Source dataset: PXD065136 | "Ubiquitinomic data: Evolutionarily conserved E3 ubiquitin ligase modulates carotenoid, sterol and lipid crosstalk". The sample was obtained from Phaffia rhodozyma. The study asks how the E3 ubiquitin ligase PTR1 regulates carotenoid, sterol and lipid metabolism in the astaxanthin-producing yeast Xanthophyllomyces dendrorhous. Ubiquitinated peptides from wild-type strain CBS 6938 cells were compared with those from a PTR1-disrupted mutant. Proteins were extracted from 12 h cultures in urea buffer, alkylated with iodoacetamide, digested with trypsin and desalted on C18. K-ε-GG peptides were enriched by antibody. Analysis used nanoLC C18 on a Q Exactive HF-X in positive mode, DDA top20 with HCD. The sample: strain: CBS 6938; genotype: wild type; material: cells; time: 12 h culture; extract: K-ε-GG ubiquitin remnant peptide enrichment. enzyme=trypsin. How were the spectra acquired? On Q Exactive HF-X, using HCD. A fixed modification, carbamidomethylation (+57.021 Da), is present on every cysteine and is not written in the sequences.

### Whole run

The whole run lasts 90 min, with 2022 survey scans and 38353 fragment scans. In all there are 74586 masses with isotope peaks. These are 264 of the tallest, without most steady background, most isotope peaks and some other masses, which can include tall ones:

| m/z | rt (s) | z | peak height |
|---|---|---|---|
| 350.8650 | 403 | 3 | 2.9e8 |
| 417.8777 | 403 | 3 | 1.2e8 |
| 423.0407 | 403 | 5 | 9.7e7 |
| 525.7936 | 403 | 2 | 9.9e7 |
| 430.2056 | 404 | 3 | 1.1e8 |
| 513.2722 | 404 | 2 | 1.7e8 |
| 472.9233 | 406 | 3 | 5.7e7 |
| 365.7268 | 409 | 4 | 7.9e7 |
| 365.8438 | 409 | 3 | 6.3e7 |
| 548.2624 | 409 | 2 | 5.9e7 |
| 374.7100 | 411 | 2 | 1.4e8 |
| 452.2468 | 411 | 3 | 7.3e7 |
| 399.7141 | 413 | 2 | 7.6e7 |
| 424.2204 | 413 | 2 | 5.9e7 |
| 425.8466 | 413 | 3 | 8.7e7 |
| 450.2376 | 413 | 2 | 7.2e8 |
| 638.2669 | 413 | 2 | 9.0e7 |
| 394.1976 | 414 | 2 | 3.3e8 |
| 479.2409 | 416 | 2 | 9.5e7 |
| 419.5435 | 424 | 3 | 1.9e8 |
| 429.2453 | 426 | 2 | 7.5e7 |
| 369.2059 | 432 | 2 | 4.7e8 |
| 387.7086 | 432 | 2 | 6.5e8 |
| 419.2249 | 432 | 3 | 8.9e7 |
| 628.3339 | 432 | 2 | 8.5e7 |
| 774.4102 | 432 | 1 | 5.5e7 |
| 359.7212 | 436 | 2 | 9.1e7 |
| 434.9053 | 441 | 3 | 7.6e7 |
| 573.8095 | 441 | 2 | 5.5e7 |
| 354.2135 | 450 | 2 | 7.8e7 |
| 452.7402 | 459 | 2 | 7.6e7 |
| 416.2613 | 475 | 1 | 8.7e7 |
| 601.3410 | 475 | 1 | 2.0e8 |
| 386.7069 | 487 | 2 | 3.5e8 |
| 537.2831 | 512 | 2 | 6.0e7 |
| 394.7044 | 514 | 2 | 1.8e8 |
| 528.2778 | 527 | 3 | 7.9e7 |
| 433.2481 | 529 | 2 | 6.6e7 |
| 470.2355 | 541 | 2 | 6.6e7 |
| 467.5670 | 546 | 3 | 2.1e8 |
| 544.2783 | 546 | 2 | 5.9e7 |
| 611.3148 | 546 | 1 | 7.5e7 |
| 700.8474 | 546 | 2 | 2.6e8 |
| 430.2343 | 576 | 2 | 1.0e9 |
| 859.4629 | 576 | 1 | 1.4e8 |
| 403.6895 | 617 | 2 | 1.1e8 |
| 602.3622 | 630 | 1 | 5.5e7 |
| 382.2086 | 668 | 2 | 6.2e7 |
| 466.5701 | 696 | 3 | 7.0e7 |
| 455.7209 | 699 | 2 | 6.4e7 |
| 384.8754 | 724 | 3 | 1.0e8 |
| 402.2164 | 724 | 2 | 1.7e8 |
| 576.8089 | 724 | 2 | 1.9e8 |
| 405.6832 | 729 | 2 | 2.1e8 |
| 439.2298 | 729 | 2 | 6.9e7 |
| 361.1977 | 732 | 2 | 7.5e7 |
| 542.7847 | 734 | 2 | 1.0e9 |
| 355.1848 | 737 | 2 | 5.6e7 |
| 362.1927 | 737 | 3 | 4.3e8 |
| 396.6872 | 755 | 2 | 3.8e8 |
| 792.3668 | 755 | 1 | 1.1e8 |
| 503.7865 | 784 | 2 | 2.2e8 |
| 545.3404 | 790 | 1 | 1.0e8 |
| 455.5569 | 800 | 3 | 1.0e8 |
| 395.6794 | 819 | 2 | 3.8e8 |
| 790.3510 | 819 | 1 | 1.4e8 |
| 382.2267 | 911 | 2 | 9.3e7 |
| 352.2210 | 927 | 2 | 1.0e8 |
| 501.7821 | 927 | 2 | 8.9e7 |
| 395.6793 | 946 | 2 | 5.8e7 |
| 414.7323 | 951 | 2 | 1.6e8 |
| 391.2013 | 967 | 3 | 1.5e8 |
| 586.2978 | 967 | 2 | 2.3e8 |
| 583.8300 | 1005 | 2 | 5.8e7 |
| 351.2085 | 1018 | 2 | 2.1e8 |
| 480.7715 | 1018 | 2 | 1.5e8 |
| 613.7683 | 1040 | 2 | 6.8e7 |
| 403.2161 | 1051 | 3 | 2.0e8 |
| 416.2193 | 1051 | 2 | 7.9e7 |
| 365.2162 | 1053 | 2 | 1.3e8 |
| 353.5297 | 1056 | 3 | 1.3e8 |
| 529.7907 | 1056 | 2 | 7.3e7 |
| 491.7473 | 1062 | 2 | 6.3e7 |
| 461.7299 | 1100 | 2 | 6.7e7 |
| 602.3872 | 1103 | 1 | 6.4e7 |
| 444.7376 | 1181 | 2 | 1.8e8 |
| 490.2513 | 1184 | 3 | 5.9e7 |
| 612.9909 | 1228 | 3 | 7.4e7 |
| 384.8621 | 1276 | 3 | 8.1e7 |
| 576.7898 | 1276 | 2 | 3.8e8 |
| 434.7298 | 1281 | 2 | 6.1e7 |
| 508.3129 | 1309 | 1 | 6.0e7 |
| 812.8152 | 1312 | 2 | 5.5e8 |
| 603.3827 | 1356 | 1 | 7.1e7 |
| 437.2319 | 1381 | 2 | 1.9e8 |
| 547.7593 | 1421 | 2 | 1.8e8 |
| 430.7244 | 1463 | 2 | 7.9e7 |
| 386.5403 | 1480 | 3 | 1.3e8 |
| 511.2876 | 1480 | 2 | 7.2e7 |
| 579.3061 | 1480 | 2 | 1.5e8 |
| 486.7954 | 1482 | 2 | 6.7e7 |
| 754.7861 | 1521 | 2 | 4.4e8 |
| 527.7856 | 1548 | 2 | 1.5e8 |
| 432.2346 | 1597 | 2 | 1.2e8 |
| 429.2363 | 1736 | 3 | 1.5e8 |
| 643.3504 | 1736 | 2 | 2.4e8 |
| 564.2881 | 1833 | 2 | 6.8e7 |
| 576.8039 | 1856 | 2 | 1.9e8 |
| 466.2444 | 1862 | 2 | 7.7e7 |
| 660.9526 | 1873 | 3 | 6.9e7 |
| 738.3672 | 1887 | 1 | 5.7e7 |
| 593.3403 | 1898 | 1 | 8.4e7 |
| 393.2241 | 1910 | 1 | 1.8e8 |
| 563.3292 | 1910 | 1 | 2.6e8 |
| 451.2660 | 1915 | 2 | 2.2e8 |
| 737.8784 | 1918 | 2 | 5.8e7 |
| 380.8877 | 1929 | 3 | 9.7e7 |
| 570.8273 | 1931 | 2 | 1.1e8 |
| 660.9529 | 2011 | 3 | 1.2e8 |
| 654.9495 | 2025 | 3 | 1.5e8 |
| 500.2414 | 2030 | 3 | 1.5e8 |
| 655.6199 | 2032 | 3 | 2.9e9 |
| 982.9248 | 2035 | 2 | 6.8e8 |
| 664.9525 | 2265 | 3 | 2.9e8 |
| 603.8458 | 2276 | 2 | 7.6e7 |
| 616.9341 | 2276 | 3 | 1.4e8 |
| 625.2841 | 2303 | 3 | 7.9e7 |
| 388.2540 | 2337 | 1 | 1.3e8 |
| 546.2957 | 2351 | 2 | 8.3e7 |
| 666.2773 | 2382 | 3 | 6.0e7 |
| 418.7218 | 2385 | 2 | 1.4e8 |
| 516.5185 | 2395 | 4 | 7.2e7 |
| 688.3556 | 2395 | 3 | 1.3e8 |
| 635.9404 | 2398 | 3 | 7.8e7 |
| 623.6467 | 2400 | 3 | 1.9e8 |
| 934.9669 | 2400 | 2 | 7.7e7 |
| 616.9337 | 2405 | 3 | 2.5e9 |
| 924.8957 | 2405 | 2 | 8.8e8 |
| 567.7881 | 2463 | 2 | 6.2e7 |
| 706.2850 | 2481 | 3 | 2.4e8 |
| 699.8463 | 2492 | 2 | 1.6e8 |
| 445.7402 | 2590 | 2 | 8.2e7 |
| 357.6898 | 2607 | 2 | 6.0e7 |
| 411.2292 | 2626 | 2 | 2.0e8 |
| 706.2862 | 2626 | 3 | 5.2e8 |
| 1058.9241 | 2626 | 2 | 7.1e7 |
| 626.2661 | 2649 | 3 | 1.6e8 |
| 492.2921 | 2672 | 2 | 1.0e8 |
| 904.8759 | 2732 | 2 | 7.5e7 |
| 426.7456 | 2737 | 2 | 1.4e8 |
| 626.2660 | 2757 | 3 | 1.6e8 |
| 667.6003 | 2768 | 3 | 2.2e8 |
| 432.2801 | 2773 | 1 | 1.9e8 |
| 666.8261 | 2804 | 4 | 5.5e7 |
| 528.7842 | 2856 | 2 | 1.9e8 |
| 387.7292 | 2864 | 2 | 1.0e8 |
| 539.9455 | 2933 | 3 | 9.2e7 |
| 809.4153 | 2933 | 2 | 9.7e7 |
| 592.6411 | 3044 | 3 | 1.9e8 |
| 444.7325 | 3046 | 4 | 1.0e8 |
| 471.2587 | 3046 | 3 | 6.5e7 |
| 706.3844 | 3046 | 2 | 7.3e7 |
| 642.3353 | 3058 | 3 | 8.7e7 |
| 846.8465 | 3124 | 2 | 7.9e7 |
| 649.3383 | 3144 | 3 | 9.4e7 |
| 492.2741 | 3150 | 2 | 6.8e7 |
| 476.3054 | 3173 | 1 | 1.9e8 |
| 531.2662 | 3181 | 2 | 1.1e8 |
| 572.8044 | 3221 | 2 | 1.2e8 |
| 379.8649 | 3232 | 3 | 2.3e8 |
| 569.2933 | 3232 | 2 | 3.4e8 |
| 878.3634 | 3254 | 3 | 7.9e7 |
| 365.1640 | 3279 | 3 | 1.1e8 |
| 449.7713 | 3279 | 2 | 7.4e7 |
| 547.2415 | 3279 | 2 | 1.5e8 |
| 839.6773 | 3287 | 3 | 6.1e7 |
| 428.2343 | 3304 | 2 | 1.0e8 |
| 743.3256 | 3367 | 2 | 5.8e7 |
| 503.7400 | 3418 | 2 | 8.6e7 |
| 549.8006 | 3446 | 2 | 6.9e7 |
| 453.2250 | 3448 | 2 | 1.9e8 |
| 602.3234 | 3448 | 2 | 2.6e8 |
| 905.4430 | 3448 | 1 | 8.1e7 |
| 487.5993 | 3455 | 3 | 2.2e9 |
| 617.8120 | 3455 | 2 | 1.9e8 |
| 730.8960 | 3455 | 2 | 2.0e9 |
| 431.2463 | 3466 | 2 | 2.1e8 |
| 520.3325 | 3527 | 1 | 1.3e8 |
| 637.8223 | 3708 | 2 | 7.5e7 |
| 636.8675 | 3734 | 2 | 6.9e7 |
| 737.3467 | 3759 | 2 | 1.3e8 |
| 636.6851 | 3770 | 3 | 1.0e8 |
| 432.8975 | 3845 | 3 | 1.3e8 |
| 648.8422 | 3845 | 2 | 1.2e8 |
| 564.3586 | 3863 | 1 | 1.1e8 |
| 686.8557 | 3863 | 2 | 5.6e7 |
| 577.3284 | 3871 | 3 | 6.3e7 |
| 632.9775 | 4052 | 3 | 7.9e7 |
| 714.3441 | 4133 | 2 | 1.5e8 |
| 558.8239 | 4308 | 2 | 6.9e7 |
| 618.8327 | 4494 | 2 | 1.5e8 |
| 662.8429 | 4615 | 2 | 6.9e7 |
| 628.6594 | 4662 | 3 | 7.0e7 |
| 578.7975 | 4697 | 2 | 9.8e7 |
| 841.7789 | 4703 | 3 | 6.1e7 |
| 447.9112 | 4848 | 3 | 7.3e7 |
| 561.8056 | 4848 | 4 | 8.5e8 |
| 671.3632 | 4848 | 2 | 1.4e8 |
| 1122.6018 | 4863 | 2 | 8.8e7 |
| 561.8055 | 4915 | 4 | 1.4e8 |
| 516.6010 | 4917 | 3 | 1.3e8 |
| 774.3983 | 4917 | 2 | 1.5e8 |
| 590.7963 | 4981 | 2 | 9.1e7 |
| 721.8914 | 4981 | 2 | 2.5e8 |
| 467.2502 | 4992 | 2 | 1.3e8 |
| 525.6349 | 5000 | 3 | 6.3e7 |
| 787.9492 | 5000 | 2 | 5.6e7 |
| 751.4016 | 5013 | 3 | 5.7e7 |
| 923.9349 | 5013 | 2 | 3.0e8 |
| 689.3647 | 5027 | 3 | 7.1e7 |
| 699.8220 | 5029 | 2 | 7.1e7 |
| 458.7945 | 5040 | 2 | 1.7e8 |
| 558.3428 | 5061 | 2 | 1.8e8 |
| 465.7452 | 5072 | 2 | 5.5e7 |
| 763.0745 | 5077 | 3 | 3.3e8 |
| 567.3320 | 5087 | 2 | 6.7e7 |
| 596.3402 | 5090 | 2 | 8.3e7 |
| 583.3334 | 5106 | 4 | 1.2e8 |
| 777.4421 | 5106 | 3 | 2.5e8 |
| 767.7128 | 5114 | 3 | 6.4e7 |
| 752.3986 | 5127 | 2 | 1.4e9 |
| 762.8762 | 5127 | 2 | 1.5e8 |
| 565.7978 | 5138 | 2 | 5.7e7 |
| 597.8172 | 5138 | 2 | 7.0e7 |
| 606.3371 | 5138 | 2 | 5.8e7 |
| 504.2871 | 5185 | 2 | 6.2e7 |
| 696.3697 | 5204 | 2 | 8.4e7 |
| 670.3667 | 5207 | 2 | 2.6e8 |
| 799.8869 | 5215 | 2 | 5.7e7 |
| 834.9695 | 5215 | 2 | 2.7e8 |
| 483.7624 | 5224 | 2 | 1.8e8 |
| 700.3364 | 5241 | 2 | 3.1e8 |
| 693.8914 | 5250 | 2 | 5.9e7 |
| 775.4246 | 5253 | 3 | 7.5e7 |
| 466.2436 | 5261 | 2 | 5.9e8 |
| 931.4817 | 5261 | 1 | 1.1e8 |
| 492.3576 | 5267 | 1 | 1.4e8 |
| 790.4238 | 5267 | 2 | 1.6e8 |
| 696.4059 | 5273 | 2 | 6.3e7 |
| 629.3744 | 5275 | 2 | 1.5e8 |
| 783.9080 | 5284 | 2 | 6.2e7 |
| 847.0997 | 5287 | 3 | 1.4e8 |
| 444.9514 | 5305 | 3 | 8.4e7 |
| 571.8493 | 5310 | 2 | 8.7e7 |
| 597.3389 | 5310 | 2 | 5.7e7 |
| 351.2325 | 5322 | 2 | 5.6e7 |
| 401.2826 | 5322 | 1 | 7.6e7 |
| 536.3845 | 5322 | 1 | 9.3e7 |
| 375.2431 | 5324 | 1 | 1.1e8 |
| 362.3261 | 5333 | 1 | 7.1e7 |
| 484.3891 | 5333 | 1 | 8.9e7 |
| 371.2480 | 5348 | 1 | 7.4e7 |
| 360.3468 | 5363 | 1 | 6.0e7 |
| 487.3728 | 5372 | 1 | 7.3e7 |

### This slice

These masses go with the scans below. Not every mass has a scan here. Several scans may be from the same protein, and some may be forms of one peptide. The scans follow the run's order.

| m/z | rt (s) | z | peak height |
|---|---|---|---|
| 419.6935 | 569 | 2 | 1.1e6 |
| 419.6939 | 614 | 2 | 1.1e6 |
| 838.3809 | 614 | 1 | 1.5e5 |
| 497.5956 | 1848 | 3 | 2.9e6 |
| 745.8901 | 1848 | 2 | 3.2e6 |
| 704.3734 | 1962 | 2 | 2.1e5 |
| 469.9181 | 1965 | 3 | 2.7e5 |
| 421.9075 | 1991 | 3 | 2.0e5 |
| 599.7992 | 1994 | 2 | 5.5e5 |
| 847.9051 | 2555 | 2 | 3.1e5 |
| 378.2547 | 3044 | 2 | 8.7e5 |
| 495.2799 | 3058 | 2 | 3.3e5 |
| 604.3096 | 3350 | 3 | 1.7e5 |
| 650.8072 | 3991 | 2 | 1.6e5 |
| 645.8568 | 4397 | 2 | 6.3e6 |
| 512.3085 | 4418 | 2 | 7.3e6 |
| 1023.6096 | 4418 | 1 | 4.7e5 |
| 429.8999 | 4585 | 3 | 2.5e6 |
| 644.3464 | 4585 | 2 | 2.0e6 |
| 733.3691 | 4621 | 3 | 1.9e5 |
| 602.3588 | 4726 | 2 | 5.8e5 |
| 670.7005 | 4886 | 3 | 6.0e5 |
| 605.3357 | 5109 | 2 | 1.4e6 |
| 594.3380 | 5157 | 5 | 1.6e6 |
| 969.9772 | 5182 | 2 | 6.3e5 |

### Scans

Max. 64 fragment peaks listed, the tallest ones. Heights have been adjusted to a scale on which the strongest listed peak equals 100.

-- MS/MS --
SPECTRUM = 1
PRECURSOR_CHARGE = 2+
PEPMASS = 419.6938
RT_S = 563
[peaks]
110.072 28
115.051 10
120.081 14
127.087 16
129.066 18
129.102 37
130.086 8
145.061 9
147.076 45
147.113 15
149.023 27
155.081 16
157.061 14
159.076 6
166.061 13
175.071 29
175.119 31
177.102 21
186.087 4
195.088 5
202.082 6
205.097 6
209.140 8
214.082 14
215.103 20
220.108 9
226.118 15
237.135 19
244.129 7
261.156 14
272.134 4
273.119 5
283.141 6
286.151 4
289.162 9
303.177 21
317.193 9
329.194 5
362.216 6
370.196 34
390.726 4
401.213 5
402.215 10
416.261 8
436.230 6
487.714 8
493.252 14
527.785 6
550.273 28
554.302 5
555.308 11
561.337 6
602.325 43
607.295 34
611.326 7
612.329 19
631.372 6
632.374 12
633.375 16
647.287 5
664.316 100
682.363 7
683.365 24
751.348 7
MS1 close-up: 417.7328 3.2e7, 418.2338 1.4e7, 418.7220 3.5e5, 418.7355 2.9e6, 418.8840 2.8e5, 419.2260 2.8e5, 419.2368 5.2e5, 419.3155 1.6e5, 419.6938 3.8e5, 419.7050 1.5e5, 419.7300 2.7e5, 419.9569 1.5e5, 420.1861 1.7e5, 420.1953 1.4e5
ID: SSGGGGFNR - 99%
Matched peaks:
120.08  imm F
147.08  a2
157.06  b2-18
175.07  b2
175.12  y1
202.08  SGG internal
214.08  b3-18
272.13  y2-17
289.16  y2
436.23  y3
493.25  y4
550.27  y5
607.30  y6
647.29  y7-17
664.32  y7
751.35  y8

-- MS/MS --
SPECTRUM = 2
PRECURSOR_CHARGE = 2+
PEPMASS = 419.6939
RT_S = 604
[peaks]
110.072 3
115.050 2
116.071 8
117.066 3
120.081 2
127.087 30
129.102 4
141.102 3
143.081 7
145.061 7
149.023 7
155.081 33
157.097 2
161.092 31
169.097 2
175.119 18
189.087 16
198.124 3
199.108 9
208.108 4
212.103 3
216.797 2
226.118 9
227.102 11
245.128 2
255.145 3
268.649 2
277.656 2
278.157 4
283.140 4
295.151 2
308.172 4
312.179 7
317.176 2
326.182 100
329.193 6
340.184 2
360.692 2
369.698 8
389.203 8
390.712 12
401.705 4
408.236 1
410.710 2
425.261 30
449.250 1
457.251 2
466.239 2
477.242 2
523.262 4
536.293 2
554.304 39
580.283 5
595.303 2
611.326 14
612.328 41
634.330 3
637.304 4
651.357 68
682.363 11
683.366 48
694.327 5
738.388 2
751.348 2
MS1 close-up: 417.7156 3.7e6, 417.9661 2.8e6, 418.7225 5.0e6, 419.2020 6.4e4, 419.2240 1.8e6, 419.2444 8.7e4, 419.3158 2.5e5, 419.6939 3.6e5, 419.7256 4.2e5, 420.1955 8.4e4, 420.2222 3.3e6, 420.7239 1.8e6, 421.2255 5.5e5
ID: SGGGGGGFSR - 90%
Matched peaks:
117.07  a2
120.08  imm F
145.06  b2
175.12  y1
466.24  y4
523.26  y5
580.28  y6
637.30  y7
694.33  y8
751.35  y9

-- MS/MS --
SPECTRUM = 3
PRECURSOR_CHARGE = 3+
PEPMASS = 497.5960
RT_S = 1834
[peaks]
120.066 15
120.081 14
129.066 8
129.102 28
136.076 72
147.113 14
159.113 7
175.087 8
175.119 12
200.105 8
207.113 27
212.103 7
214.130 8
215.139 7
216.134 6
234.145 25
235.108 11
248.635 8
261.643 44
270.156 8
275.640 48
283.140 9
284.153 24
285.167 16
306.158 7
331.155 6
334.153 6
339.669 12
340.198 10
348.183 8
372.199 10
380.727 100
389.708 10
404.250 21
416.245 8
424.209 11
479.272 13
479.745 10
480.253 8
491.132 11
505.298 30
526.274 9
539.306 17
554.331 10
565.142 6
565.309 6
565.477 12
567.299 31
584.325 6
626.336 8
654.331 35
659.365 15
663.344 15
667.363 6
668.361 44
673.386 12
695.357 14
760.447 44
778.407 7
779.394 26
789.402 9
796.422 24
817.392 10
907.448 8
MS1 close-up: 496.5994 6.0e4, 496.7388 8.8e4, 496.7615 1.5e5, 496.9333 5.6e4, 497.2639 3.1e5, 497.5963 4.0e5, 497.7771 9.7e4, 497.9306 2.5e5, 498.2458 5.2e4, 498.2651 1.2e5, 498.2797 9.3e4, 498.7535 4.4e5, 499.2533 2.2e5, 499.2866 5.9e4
ID: GRAPNAQQYTGLSK - 99%
Matched peaks:
129.10  y1-18
136.08  imm Y
147.11  y1
200.11  AQ internal
212.10  PN internal
214.13  b2
216.13  y2-18
234.15  y2
248.64  b5(2+)
275.64  b6-17(2+)
283.14  APN internal
284.15  b6(2+)
285.17  b3
339.67  b7-17(2+)
348.18  b7(2+)
389.71  y7-18(2+)
404.25  y4
505.30  y5
539.31  a6
567.30  b6
667.36  a7
668.36  y6
695.36  b7
778.41  y7-18
779.39  y7-17
796.42  y7
907.45  y8-17

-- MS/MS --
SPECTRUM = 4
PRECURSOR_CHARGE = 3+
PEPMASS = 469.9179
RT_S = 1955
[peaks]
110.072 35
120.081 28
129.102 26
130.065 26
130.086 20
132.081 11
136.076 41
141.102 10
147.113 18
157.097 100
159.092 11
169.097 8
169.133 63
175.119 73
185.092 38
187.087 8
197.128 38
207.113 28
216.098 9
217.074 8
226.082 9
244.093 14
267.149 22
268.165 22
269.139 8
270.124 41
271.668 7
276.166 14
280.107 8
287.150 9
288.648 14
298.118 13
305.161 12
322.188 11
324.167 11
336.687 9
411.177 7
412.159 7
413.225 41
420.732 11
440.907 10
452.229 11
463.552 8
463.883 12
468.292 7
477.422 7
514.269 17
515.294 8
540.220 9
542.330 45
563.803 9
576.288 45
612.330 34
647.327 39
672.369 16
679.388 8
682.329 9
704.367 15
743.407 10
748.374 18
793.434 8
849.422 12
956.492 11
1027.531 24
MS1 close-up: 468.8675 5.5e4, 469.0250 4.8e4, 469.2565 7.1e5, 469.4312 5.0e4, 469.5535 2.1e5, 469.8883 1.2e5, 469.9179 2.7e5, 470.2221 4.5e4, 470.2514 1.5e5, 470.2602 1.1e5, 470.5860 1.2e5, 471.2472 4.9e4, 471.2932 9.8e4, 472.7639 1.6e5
ID: SPPVAYNHPGLQK - 99%
Matched peaks:
110.07  imm H
129.10  y1-18
130.09  y1-17
136.08  imm Y
147.11  y1
157.10  a2
185.09  b2
268.17  PVA internal
271.67  y5(2+)
440.91  y12(3+)
514.27  y9(2+)
542.33  y5
563.80  y10(2+)
612.33  y11(2+)
679.39  y6
682.33  PVAYNH internal
793.43  y7
956.49  y8
1027.53  y9
Probable co-eluting peptide: QWNETTAYHTR (3+), giving y1 175.12, y2 276.17, y3 413.23, y4 576.29, y5 647.33, y6 748.37, y7 849.42

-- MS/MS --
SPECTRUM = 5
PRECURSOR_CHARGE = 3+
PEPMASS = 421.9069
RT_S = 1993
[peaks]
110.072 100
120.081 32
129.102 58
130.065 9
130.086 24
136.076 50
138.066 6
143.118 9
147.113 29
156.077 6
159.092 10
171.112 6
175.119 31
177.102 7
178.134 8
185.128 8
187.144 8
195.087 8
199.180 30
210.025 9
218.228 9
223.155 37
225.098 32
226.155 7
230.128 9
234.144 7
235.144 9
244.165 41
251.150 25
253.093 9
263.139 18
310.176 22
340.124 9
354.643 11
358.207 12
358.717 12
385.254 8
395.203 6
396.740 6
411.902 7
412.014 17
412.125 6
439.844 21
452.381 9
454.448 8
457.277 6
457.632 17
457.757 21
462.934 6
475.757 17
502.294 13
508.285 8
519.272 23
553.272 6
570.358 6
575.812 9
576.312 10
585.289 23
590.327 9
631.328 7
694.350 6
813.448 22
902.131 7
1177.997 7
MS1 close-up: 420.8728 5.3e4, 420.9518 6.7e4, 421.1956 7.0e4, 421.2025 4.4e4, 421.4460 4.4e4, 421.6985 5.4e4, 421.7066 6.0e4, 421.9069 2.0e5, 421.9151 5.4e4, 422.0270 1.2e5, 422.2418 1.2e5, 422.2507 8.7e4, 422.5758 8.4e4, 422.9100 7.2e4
ID: LISHDQLVNPK - 99%
Matched peaks:
110.07  imm H
129.10  y1-18
130.09  y1-17
147.11  y1
199.18  a2
226.16  y2-18
244.17  y2
340.12  SHD internal
358.21  y3
457.28  y4
475.76  y8(2+)
519.27  y9(2+)
570.36  y5
575.81  y10(2+)
576.31  y10(2+)+i
694.35  b6
813.45  y7

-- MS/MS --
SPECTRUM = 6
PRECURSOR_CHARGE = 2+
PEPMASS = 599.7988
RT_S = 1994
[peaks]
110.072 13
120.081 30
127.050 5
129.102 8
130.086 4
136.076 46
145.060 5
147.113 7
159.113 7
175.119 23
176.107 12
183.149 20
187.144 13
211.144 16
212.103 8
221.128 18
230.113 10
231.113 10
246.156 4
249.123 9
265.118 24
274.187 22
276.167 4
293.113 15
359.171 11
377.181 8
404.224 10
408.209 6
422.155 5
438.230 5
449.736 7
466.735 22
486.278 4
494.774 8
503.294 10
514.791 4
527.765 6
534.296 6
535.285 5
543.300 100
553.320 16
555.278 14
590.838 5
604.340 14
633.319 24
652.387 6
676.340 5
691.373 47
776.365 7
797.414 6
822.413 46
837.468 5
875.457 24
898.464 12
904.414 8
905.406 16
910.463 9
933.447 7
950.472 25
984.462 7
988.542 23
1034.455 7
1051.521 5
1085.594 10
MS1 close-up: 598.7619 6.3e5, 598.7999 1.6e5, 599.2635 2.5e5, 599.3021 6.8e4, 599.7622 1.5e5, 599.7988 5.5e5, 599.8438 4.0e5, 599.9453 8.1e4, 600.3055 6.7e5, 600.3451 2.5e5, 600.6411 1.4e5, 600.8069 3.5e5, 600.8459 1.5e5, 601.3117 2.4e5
ID: FTQMSTVQTR - 99%
Matched peaks:
120.08  imm F
175.12  y1
221.13  a2
231.11  b2-18
249.12  b2
276.17  y2
359.17  b3-18
377.18  b3
404.22  y3
466.74  y8-18(2+)
503.29  y4
604.34  y5
691.37  y6
822.41  y7
933.45  y8-17
950.47  y8
1051.52  y9

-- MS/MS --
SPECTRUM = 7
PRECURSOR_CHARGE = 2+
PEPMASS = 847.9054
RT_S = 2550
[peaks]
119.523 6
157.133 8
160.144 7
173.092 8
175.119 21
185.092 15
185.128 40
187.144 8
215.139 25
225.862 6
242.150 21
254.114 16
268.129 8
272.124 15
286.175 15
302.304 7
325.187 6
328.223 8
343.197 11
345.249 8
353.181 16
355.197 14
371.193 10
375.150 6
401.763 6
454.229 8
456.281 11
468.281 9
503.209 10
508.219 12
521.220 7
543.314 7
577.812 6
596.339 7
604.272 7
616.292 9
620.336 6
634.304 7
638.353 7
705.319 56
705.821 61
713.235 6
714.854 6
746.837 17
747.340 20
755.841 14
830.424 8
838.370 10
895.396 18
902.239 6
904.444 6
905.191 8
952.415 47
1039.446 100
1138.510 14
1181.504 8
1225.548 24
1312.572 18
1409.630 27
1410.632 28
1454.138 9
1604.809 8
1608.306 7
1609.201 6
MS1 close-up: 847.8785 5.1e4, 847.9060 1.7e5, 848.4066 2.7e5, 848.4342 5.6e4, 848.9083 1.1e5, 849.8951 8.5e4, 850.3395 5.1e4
ID: IATPSSVSGGGTTASMDR - 99%
Matched peaks:
157.13  a2
173.09  AT internal
175.12  y1
185.09  PS internal
185.13  b2
254.11  PSS-18 internal
272.12  PSS internal
286.18  b3
371.19  PSSV internal
508.22  y4
604.27  y13-18(2+)
638.35  b7-18
705.32  y15(2+)
705.82  y15(2+)+i
746.84  y16-18(2+)
747.34  y16-18(2+)+i
755.84  y16(2+)
838.37  y8
895.40  y9
952.42  y10
1039.45  y11
1138.51  y12
1225.55  y13
1312.57  y14
1409.63  y15
1410.63  y15+i

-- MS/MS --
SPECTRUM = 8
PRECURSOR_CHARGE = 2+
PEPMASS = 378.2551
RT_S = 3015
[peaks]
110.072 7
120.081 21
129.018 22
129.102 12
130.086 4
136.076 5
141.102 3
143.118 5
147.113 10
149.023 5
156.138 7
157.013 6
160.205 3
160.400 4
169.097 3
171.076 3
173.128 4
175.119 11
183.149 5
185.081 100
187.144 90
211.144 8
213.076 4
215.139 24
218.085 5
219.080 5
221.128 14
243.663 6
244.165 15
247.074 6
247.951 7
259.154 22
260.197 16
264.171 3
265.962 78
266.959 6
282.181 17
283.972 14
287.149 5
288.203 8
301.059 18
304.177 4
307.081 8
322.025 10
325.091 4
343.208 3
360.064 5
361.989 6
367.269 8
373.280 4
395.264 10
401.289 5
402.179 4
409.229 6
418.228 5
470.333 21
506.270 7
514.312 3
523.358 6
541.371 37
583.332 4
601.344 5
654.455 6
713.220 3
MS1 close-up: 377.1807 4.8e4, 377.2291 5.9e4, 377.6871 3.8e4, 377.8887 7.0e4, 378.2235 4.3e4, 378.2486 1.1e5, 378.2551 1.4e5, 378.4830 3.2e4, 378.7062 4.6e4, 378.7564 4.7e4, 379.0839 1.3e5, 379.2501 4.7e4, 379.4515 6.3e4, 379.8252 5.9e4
ID: TLAPLIK - 99%
Matched peaks:
129.10  y1-18
130.09  y1-17
147.11  y1
187.14  a2
215.14  b2
260.20  y2
282.18  LAP internal
373.28  y3
395.26  LAPL internal
470.33  y4
541.37  y5
654.46  y6

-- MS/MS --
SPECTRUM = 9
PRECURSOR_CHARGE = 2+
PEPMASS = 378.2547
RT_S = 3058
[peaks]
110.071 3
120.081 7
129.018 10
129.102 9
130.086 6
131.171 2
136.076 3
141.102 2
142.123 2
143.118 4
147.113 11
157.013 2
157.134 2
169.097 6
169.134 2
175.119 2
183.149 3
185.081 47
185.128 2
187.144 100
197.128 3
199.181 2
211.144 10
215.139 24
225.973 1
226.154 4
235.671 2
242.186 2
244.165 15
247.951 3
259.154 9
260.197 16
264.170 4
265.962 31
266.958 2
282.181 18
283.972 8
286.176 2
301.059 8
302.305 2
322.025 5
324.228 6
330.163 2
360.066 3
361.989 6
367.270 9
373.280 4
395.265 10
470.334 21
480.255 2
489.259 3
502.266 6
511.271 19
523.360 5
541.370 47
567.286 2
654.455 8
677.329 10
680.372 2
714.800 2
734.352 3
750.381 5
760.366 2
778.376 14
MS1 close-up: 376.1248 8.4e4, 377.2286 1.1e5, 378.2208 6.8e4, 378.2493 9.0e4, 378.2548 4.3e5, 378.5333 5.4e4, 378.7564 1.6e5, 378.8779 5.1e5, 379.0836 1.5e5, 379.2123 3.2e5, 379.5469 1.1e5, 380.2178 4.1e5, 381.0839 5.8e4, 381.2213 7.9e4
The same precursor as scan 8. Shared peaks include that scan's b2, y1, y2, y3, y4, y5 and y6.
ID: TLAPLIK - 99%
Matched peaks:
129.10  y1-18
130.09  y1-17
141.10  AP-28 internal
147.11  y1
157.13  LA-28 internal
169.10  AP internal
183.15  PL-28 internal
185.13  LA internal
187.14  a2
197.13  b2-18
211.14  PL internal
215.14  b2
235.67  y4(2+)
242.19  y2-18
260.20  y2
282.18  LAP internal
286.18  b3
324.23  PLI internal
373.28  y3
395.27  LAPL internal
470.33  y4
541.37  y5
654.46  y6

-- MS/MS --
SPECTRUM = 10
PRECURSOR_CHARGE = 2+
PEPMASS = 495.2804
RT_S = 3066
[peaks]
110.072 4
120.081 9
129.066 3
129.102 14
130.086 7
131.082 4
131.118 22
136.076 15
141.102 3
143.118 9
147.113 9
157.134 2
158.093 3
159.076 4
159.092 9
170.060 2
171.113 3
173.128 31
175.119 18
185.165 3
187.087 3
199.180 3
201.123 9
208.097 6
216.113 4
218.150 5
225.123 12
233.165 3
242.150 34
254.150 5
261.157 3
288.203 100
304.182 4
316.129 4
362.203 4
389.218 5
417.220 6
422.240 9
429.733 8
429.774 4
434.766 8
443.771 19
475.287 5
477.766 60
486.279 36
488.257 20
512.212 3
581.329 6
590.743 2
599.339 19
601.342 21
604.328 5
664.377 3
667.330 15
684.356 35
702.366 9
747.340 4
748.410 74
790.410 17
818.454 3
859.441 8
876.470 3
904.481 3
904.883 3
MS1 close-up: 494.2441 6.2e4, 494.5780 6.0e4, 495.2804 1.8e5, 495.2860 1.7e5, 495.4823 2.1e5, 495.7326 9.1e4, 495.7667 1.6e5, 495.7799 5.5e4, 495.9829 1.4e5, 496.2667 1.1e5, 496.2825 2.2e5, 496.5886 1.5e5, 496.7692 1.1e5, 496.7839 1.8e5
ID: LQFLANQR - 99%
Matched peaks:
120.08  imm F
158.09  y1-17
175.12  y1
225.12  b2-17
242.15  b2
389.22  b3
417.22  y3
486.28  precursor-18(2+)
488.26  y4
601.34  y5
748.41  y6
859.44  y7-17
876.47  y7
Probable co-eluting peptide: TVWEISQK (2+), giving y1 147.11, b2 201.12, y3 362.20, y4 475.29, y5 604.33, y6 790.41

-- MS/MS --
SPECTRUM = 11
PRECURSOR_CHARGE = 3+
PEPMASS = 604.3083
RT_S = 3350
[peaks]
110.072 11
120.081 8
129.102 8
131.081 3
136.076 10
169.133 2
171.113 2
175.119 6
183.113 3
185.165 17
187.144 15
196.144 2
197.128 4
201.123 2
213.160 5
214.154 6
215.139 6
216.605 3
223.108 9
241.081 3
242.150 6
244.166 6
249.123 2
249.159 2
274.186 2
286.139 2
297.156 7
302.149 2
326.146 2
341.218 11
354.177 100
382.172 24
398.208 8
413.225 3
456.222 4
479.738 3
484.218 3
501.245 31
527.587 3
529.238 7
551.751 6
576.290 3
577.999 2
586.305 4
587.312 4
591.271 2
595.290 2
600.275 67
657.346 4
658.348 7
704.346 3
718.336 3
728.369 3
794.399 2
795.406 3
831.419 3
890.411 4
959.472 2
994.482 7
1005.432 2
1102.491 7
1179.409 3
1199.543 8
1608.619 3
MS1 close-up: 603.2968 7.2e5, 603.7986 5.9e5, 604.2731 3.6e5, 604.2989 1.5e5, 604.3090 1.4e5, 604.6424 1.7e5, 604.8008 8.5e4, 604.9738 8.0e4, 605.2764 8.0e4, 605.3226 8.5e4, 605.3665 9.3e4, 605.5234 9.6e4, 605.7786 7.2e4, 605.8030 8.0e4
ID: VIQIGTPPDGEQYTHR - 99%
Matched peaks:
110.07  imm H
136.08  imm Y
175.12  y1
185.17  a2
213.16  b2
341.22  b3
413.23  y3
551.75  y9(2+)
576.29  y4
591.27  y10-18(2+)
600.28  y10(2+)
704.35  y5
890.41  y7
1005.43  y8
1102.49  y9
1199.54  y10

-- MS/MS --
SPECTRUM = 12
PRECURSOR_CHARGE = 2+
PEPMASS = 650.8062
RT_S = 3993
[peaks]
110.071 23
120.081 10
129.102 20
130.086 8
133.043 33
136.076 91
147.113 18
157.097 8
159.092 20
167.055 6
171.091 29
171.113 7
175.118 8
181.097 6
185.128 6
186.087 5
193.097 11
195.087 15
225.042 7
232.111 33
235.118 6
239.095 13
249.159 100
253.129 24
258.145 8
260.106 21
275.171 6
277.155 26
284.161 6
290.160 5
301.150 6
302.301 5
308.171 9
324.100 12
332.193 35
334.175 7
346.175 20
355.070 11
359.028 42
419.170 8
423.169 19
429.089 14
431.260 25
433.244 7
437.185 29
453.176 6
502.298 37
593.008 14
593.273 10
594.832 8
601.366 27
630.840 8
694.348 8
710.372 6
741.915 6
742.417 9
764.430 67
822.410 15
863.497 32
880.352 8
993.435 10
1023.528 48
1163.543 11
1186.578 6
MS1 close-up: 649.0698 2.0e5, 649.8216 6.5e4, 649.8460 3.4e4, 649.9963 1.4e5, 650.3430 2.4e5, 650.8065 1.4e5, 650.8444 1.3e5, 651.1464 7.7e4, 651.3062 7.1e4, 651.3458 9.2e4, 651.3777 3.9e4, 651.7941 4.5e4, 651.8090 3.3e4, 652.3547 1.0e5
ID: HGILGCMGGGWR - 80%; else something else - 20%
Matched peaks:
110.07  imm H
133.04  imm C(cam)
159.09  imm W
175.12  y1
195.09  b2
290.16  b3-18
308.17  b3
880.35  y8
993.44  y9
1163.54  y11
Probable co-eluting peptide: LYCVYVAVGQK (2+), giving y1 147.11, y2 275.17, b2 277.16, y3 332.19, y4 431.26, b3 437.19, y5 502.30, y6 601.37, y7 764.43, y8 863.50, y9 1023.53

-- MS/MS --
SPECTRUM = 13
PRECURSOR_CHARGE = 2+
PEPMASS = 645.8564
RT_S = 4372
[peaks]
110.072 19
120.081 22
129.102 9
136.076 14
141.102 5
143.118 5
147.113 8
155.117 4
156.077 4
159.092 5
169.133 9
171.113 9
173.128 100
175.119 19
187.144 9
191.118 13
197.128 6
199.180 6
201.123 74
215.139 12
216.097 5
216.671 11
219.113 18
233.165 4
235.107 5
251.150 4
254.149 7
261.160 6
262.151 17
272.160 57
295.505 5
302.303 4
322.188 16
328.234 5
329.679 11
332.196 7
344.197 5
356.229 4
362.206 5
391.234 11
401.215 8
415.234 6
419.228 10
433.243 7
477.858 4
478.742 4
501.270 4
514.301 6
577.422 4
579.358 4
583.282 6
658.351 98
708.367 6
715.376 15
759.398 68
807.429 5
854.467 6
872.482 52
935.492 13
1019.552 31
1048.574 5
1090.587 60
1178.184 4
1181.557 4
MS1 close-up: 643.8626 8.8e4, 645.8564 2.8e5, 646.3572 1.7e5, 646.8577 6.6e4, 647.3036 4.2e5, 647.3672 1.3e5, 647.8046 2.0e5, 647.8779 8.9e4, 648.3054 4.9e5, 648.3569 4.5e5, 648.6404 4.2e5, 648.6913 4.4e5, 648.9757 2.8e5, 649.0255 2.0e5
ID: TVAFLTPAVESR - 99%
Matched peaks:
120.08  imm F
143.12  VA-28 internal
171.11  VA internal
173.13  a2
175.12  y1
187.14  LT-28 internal
191.12  AF-28 internal
197.13  LT-18 internal
201.12  b2
215.14  LT internal
219.11  AF internal
233.17  FL-28 internal
254.15  b3-18
261.16  FL internal
262.15  y2
272.16  b3
329.68  y6(2+)
332.20  AFL internal
344.20  FLT-18 internal
362.21  FLT internal
391.23  a4
401.22  b4-18
419.23  b4
433.24  AFLT internal
501.27  y9-18(2+)
514.30  b5-18
658.35  y6
759.40  y7
854.47  y8-18
872.48  y8
1019.55  y9
1090.59  y10

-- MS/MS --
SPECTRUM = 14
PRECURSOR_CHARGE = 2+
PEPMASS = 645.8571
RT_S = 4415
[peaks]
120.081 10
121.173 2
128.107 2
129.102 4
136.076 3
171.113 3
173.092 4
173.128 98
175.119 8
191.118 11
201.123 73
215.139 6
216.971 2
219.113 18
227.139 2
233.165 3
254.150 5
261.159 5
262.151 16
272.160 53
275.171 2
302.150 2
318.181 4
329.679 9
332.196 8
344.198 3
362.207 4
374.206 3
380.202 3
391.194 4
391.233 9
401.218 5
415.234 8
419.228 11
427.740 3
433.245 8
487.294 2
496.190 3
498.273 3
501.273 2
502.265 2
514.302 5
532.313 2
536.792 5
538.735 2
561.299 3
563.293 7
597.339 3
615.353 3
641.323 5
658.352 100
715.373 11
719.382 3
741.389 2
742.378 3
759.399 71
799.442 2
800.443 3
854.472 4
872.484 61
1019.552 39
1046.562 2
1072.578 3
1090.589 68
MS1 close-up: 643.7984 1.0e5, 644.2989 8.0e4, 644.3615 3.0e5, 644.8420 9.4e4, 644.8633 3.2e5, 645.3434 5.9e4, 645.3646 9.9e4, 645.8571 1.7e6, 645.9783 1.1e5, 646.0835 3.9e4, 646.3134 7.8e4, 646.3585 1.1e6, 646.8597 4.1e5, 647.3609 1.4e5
Same precursor as scan 13. The peaks in common include that scan's y1, y2, y6, y6(2+), y7, y8, y9 and y10.
ID: TVAFLTPAVESR - 99%
Matched peaks:
120.08  imm F
171.11  VA internal
173.13  a2
175.12  y1
191.12  AF-28 internal
201.12  b2
215.14  LT internal
219.11  AF internal
233.17  FL-28 internal
254.15  b3-18
261.16  FL internal
262.15  y2
272.16  b3
318.18  VAF internal
329.68  y6(2+)
332.20  AFL internal
344.20  FLT-18 internal
362.21  FLT internal
380.20  y7(2+)
391.19  y3
391.23  a4
401.22  b4-18
419.23  b4
427.74  y8-18(2+)
433.25  AFLT internal
501.27  y9-18(2+)
514.30  b5-18
532.31  b5
536.79  y10-18(2+)
561.30  y5
615.35  b6-18
641.32  y6-17
658.35  y6
741.39  y7-18
742.38  y7-17
759.40  y7
854.47  y8-18
872.48  y8
1019.55  y9
1072.58  y10-18
1090.59  y10

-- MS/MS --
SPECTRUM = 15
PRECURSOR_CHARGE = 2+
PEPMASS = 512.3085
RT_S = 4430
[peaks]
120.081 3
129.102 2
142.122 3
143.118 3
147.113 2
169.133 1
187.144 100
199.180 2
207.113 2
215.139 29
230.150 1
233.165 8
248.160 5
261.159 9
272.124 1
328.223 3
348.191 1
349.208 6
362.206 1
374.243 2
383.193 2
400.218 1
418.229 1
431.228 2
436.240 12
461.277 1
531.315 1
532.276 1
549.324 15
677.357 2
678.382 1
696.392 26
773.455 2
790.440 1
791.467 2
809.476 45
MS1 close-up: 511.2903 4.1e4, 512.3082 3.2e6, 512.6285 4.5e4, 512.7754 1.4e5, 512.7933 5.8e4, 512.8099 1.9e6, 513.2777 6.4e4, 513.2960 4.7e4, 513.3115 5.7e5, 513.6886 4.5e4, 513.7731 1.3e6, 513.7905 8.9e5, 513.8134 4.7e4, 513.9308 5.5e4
ID: TIIFLSTTK - 99%
Matched peaks:
120.08  imm F
129.10  y1-18
147.11  y1
187.14  a2
215.14  b2
230.15  y2-18
233.17  IF-28 internal
248.16  y2
261.16  IF internal
328.22  b3
348.19  FLS internal
349.21  y3
374.24  IIF internal
418.23  y4-18
436.24  y4
461.28  IFLS internal
531.32  y5-18
549.32  y5
678.38  y6-18
696.39  y6
791.47  y7-18
809.48  y7

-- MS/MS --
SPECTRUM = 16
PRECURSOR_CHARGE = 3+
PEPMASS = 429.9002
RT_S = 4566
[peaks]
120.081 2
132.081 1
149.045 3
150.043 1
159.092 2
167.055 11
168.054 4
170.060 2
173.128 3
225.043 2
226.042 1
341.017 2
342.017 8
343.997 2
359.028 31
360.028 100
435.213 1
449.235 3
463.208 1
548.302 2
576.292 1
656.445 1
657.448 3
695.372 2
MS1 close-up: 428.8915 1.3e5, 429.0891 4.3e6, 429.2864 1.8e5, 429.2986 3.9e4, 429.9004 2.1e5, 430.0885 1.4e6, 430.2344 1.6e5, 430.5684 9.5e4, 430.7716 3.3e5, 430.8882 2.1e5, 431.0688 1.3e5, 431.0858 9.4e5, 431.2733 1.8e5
ID: WGVHLFVGGTSK - 90%
Matched peaks:
120.08  imm F
159.09  imm W
449.24  y5
548.30  y6
695.37  y7

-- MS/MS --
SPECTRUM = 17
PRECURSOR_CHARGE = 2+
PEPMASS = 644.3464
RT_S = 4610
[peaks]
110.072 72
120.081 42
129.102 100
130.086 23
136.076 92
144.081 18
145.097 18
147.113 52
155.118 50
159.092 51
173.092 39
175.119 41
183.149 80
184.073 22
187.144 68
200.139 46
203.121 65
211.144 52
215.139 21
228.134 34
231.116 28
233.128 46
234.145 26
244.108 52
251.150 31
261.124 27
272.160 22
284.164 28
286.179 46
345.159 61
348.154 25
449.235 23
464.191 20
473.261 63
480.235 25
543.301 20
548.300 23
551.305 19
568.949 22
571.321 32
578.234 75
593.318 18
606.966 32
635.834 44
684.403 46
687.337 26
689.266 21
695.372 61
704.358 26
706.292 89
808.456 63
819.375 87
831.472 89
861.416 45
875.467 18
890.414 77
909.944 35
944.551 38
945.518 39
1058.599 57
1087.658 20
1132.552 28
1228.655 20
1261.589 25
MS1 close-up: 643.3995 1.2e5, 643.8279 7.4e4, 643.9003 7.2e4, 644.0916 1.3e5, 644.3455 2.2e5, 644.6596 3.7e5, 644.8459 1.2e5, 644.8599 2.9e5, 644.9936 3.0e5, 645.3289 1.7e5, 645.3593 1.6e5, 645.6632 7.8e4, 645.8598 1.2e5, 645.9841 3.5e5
Same neutral mass as scan 16, in a different charge state. Shared peaks include scan 16's y5, y6 and y7.
ID: WGVHLFVGGTSK - 99%
Matched peaks:
110.07  imm H
120.08  imm F
129.10  y1-18
130.09  y1-17
147.11  y1
159.09  imm W
234.15  y2
244.11  b2
449.24  y5
473.26  y9(2+)
480.24  b4
548.30  y6
551.31  y11(2+)
593.32  b5
635.83  precursor-17(2+)
695.37  y7
808.46  y8
945.52  y9
Probable co-eluting peptide: VMNLFLSSHIK (2+), giving b2 231.12, b3 345.16, y5 571.32, y6 684.40, y7 831.47, y8 944.55, y9 1058.60

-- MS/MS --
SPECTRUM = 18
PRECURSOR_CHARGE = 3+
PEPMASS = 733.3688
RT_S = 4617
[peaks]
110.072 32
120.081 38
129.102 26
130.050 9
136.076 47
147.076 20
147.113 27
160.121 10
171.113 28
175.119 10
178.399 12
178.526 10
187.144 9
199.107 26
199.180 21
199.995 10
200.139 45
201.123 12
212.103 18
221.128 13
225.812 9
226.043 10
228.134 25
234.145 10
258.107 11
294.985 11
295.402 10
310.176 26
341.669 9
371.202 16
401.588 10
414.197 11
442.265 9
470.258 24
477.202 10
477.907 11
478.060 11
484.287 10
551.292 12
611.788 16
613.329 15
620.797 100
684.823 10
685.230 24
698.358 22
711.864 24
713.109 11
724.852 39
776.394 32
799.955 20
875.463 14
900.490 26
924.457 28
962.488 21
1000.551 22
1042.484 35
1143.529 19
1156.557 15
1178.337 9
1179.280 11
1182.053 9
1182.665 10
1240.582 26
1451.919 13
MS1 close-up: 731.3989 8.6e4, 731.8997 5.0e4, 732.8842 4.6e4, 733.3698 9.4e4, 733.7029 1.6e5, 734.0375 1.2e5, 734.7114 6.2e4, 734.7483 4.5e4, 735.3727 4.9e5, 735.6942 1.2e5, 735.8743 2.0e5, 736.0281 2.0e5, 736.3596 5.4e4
ID: NLSVHFPEPNTSVYEIHSK - 99%
Matched peaks:
110.07  imm H
120.08  imm F
129.10  y1-18
136.08  imm Y
147.11  y1
200.14  a2
228.13  b2
234.15  y2
371.20  y3
484.29  y4
551.29  b5
613.33  y5
698.36  b6
776.39  y6
875.46  y7
924.46  b8
962.49  y8

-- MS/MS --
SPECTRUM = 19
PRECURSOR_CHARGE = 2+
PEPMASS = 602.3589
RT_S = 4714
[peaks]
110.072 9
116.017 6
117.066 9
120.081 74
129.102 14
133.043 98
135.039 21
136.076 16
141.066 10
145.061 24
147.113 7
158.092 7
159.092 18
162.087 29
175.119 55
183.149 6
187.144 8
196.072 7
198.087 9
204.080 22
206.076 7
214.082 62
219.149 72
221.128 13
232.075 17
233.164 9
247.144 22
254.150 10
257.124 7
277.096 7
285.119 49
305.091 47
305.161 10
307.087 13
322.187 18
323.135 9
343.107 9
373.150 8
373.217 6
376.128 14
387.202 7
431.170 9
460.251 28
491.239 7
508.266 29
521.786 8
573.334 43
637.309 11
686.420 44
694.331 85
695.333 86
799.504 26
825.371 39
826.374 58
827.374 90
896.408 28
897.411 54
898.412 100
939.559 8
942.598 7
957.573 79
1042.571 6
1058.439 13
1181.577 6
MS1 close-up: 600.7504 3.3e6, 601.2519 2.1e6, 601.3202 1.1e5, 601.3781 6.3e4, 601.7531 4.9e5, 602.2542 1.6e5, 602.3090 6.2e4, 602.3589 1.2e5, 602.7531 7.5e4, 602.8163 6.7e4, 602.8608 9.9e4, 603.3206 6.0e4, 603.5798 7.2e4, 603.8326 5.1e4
ID: FVGTLIISPTR - 99%
Matched peaks:
120.08  imm F
158.09  y1-17
175.12  y1
219.15  a2
247.14  b2
373.22  y3
387.20  b4-18
460.25  y4
573.33  y5
686.42  y6
799.50  y7
939.56  y9-18
957.57  y9

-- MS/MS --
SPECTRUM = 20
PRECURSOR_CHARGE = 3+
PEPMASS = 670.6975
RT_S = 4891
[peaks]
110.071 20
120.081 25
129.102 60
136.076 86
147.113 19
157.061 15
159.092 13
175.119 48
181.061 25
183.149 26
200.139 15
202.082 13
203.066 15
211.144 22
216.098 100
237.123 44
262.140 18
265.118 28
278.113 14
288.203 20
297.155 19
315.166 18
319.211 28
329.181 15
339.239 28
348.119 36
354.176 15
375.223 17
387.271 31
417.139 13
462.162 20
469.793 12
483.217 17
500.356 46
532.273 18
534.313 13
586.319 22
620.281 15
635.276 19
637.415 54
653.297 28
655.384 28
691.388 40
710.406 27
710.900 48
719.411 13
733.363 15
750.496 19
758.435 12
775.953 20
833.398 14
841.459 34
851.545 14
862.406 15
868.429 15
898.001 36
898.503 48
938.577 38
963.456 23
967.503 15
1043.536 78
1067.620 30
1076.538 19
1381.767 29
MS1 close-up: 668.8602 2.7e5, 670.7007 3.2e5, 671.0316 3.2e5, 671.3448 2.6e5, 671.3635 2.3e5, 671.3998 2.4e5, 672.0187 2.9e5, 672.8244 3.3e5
ID: SQLSNVPIKPLSVDELDR - 90%
Matched peaks:
175.12  y1
216.10  b2
297.16  LSN-18 internal
315.17  LSN internal
329.18  b3
339.24  PIK internal
532.27  y4
586.32  y10(2+)
691.39  y12(2+)
833.40  y7
841.46  y15(2+)
898.00  y16(2+)
898.50  y16(2+)+i
1043.54  y9
1381.77  y12

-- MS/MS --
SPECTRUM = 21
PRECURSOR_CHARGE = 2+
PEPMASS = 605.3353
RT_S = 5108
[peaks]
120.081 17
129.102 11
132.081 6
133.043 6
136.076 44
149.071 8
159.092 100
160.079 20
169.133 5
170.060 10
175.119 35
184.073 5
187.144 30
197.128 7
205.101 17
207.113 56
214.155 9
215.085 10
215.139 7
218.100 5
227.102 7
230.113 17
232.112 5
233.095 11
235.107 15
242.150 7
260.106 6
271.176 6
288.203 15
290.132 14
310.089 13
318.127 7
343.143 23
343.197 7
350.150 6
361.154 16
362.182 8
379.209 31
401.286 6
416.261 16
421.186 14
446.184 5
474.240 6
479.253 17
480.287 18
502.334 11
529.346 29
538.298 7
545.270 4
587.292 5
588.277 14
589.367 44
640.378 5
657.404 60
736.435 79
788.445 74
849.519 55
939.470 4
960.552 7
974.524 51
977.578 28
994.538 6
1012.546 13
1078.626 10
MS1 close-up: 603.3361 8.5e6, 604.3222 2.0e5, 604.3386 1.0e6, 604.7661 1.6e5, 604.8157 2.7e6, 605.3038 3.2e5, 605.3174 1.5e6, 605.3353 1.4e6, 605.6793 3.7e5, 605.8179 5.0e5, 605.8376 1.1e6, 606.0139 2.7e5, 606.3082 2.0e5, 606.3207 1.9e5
ID: MTQLFSTIIR - 99%
Matched peaks:
120.08  imm F
175.12  y1
205.10  a2
215.09  b2-18
233.10  b2
271.18  y2-17
288.20  y2
343.14  b3-18
343.20  TQL internal
361.15  b3
401.29  y3
416.26  y7-18(2+)
474.24  b4
480.29  y8-18(2+)
502.33  y4
589.37  y5
736.44  y6
849.52  y7
960.55  y8-17
977.58  y8
1078.63  y9

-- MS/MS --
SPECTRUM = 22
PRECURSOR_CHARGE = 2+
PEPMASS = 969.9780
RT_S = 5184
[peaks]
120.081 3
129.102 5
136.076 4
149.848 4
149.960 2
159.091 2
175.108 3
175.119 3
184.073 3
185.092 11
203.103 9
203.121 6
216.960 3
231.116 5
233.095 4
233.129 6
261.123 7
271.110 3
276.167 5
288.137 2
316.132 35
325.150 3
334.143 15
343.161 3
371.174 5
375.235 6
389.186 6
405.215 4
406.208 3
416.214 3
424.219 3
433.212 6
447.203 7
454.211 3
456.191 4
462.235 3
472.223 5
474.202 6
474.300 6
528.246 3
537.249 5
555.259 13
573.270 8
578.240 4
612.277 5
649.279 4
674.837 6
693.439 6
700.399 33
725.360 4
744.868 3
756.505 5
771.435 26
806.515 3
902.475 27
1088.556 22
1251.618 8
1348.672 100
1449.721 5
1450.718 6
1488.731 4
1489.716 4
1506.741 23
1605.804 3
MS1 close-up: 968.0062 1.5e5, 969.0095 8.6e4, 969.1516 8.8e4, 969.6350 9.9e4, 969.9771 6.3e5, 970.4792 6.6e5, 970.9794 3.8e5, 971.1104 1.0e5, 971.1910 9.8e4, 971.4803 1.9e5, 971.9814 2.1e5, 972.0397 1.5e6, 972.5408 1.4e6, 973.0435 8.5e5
ID: TTMVGTPYWMAPEVVTR - 99%
Matched peaks:
136.08  imm Y
159.09  imm W
175.11  a2
175.12  y1
185.09  b2-18
203.10  b2
203.12  MV-28 internal
231.12  MV internal
233.10  TM internal
233.13  PY-28 internal
261.12  PY internal
276.17  y2
288.14  MVG internal
316.13  b3-18
334.14  b3
375.24  y3
389.19  TMVG internal
405.22  a4
433.21  b4
447.20  PYW internal
472.22  b5-18
474.30  y4
573.27  b6-18
578.24  PYWM internal
649.28  PYWMA internal
674.84  y11(2+)
700.40  y6
725.36  y12(2+)
744.87  y13-18(2+)
771.44  y7
902.48  y8
1088.56  y9
1251.62  y10
1348.67  y11
1449.72  y12
1450.72  y12+i
1488.73  y13-18
1489.72  y13-17
1506.74  y13
1605.80  y14

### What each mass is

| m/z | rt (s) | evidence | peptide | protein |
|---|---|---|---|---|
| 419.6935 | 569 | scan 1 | SSGGGGFNR | ATP-dependent RNA helicase (A0A0F7SSI1) |
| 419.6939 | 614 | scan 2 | SGGGGGGFSR | ATP-dependent RNA helicase (A0A0F7SSI1) |
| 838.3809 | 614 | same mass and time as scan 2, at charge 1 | SGGGGGGFSR | ATP-dependent RNA helicase (A0A0F7SSI1) |
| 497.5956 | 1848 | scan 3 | GRAPNAQQYTGLSK | ATPeFF, ATP17 (A0A0F7SUQ4) |
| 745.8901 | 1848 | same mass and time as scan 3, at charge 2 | GRAPNAQQYTGLSK | ATPeFF, ATP17 (A0A0F7SUQ4) |
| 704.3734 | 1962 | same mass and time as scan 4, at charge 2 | SPPVAYNHPGLQK | non-specific serine/threonine protein kinase (A0A0F7SV38) |
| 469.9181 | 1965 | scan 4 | SPPVAYNHPGLQK | non-specific serine/threonine protein kinase (A0A0F7SV38) |
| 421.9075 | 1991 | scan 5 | LISHDQLVNPK | ATP-dependent RNA helicase (A0A0F7SSI1) |
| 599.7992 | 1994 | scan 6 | FTQMSTVQTR | ATP-dependent RNA helicase (A0A0F7SSI1) |
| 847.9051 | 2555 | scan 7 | IATPSSVSGGGTTASMDR | ATPeFF, ATP17 (A0A0F7SUQ4) |
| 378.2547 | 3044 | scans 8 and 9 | TLAPLIK | non-specific serine/threonine protein kinase (A0A0F7SV38) |
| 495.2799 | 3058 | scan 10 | LQFLANQR | ATP-dependent RNA helicase (A0A0F7SSI1) |
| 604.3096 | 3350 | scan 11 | VIQIGTPPDGEQYTHR | ATP-dependent RNA helicase (A0A0F7SSI1) |
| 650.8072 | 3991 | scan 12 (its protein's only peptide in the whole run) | HGILGCMGGGWR (uncertain) | Palmitoyltransferase (A0A0F7SHL3), if the peptide is right (rests on one peptide) |
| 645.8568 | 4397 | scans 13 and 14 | TVAFLTPAVESR | ATP-dependent RNA helicase (A0A0F7SSI1) |
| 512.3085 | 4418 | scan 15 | TIIFLSTTK | ATP-dependent RNA helicase (A0A0F7SSI1) |
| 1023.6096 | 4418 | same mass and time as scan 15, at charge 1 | TIIFLSTTK | ATP-dependent RNA helicase (A0A0F7SSI1) |
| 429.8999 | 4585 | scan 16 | WGVHLFVGGTSK | ATP-dependent RNA helicase (A0A0F7SSI1) |
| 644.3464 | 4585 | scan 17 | WGVHLFVGGTSK | ATP-dependent RNA helicase (A0A0F7SSI1) |
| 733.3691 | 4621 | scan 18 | NLSVHFPEPNTSVYEIHSK | ATP-dependent RNA helicase (A0A0F7SSI1) |
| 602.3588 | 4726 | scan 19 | FVGTLIISPTR | ATP-dependent RNA helicase (A0A0F7SSI1) |
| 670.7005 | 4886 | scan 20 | SQLSNVPIKPLSVDELDR | ATP-dependent RNA helicase (A0A0F7SSI1) |
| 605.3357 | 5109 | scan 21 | MTQLFSTIIR | ATP-dependent RNA helicase (A0A0F7SSI1) |
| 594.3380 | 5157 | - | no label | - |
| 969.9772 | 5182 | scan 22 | TTMVGTPYWMAPEVVTR | non-specific serine/threonine protein kinase (A0A0F7SV38) |

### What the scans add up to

- Scans 1, 2, 5, 6, 10, 11, 13, 14, 15, 16, 17, 18, 19, 20 and 21: 13 peptides of ATP-dependent RNA helicase (A0A0F7SSI1, Phaffia rhodozyma). These scans cover residues 105-114, 150-169, 178-188, 214-225, 357-367, 370-407, 448-463, 490-507, 644-652 and 663-672 of its 677 residues.
- Scans 3 and 7: 2 peptides of ATPeFF, ATP17 (A0A0F7SUQ4, Phaffia rhodozyma). These scans cover residues 10-27 and 38-51 of its 91 residues.
- Scans 4, 8, 9 and 22: 3 peptides of non-specific serine/threonine protein kinase (A0A0F7SV38, Phaffia rhodozyma). These scans cover residues 464-476, 723-739 and 830-836 of its 844 residues.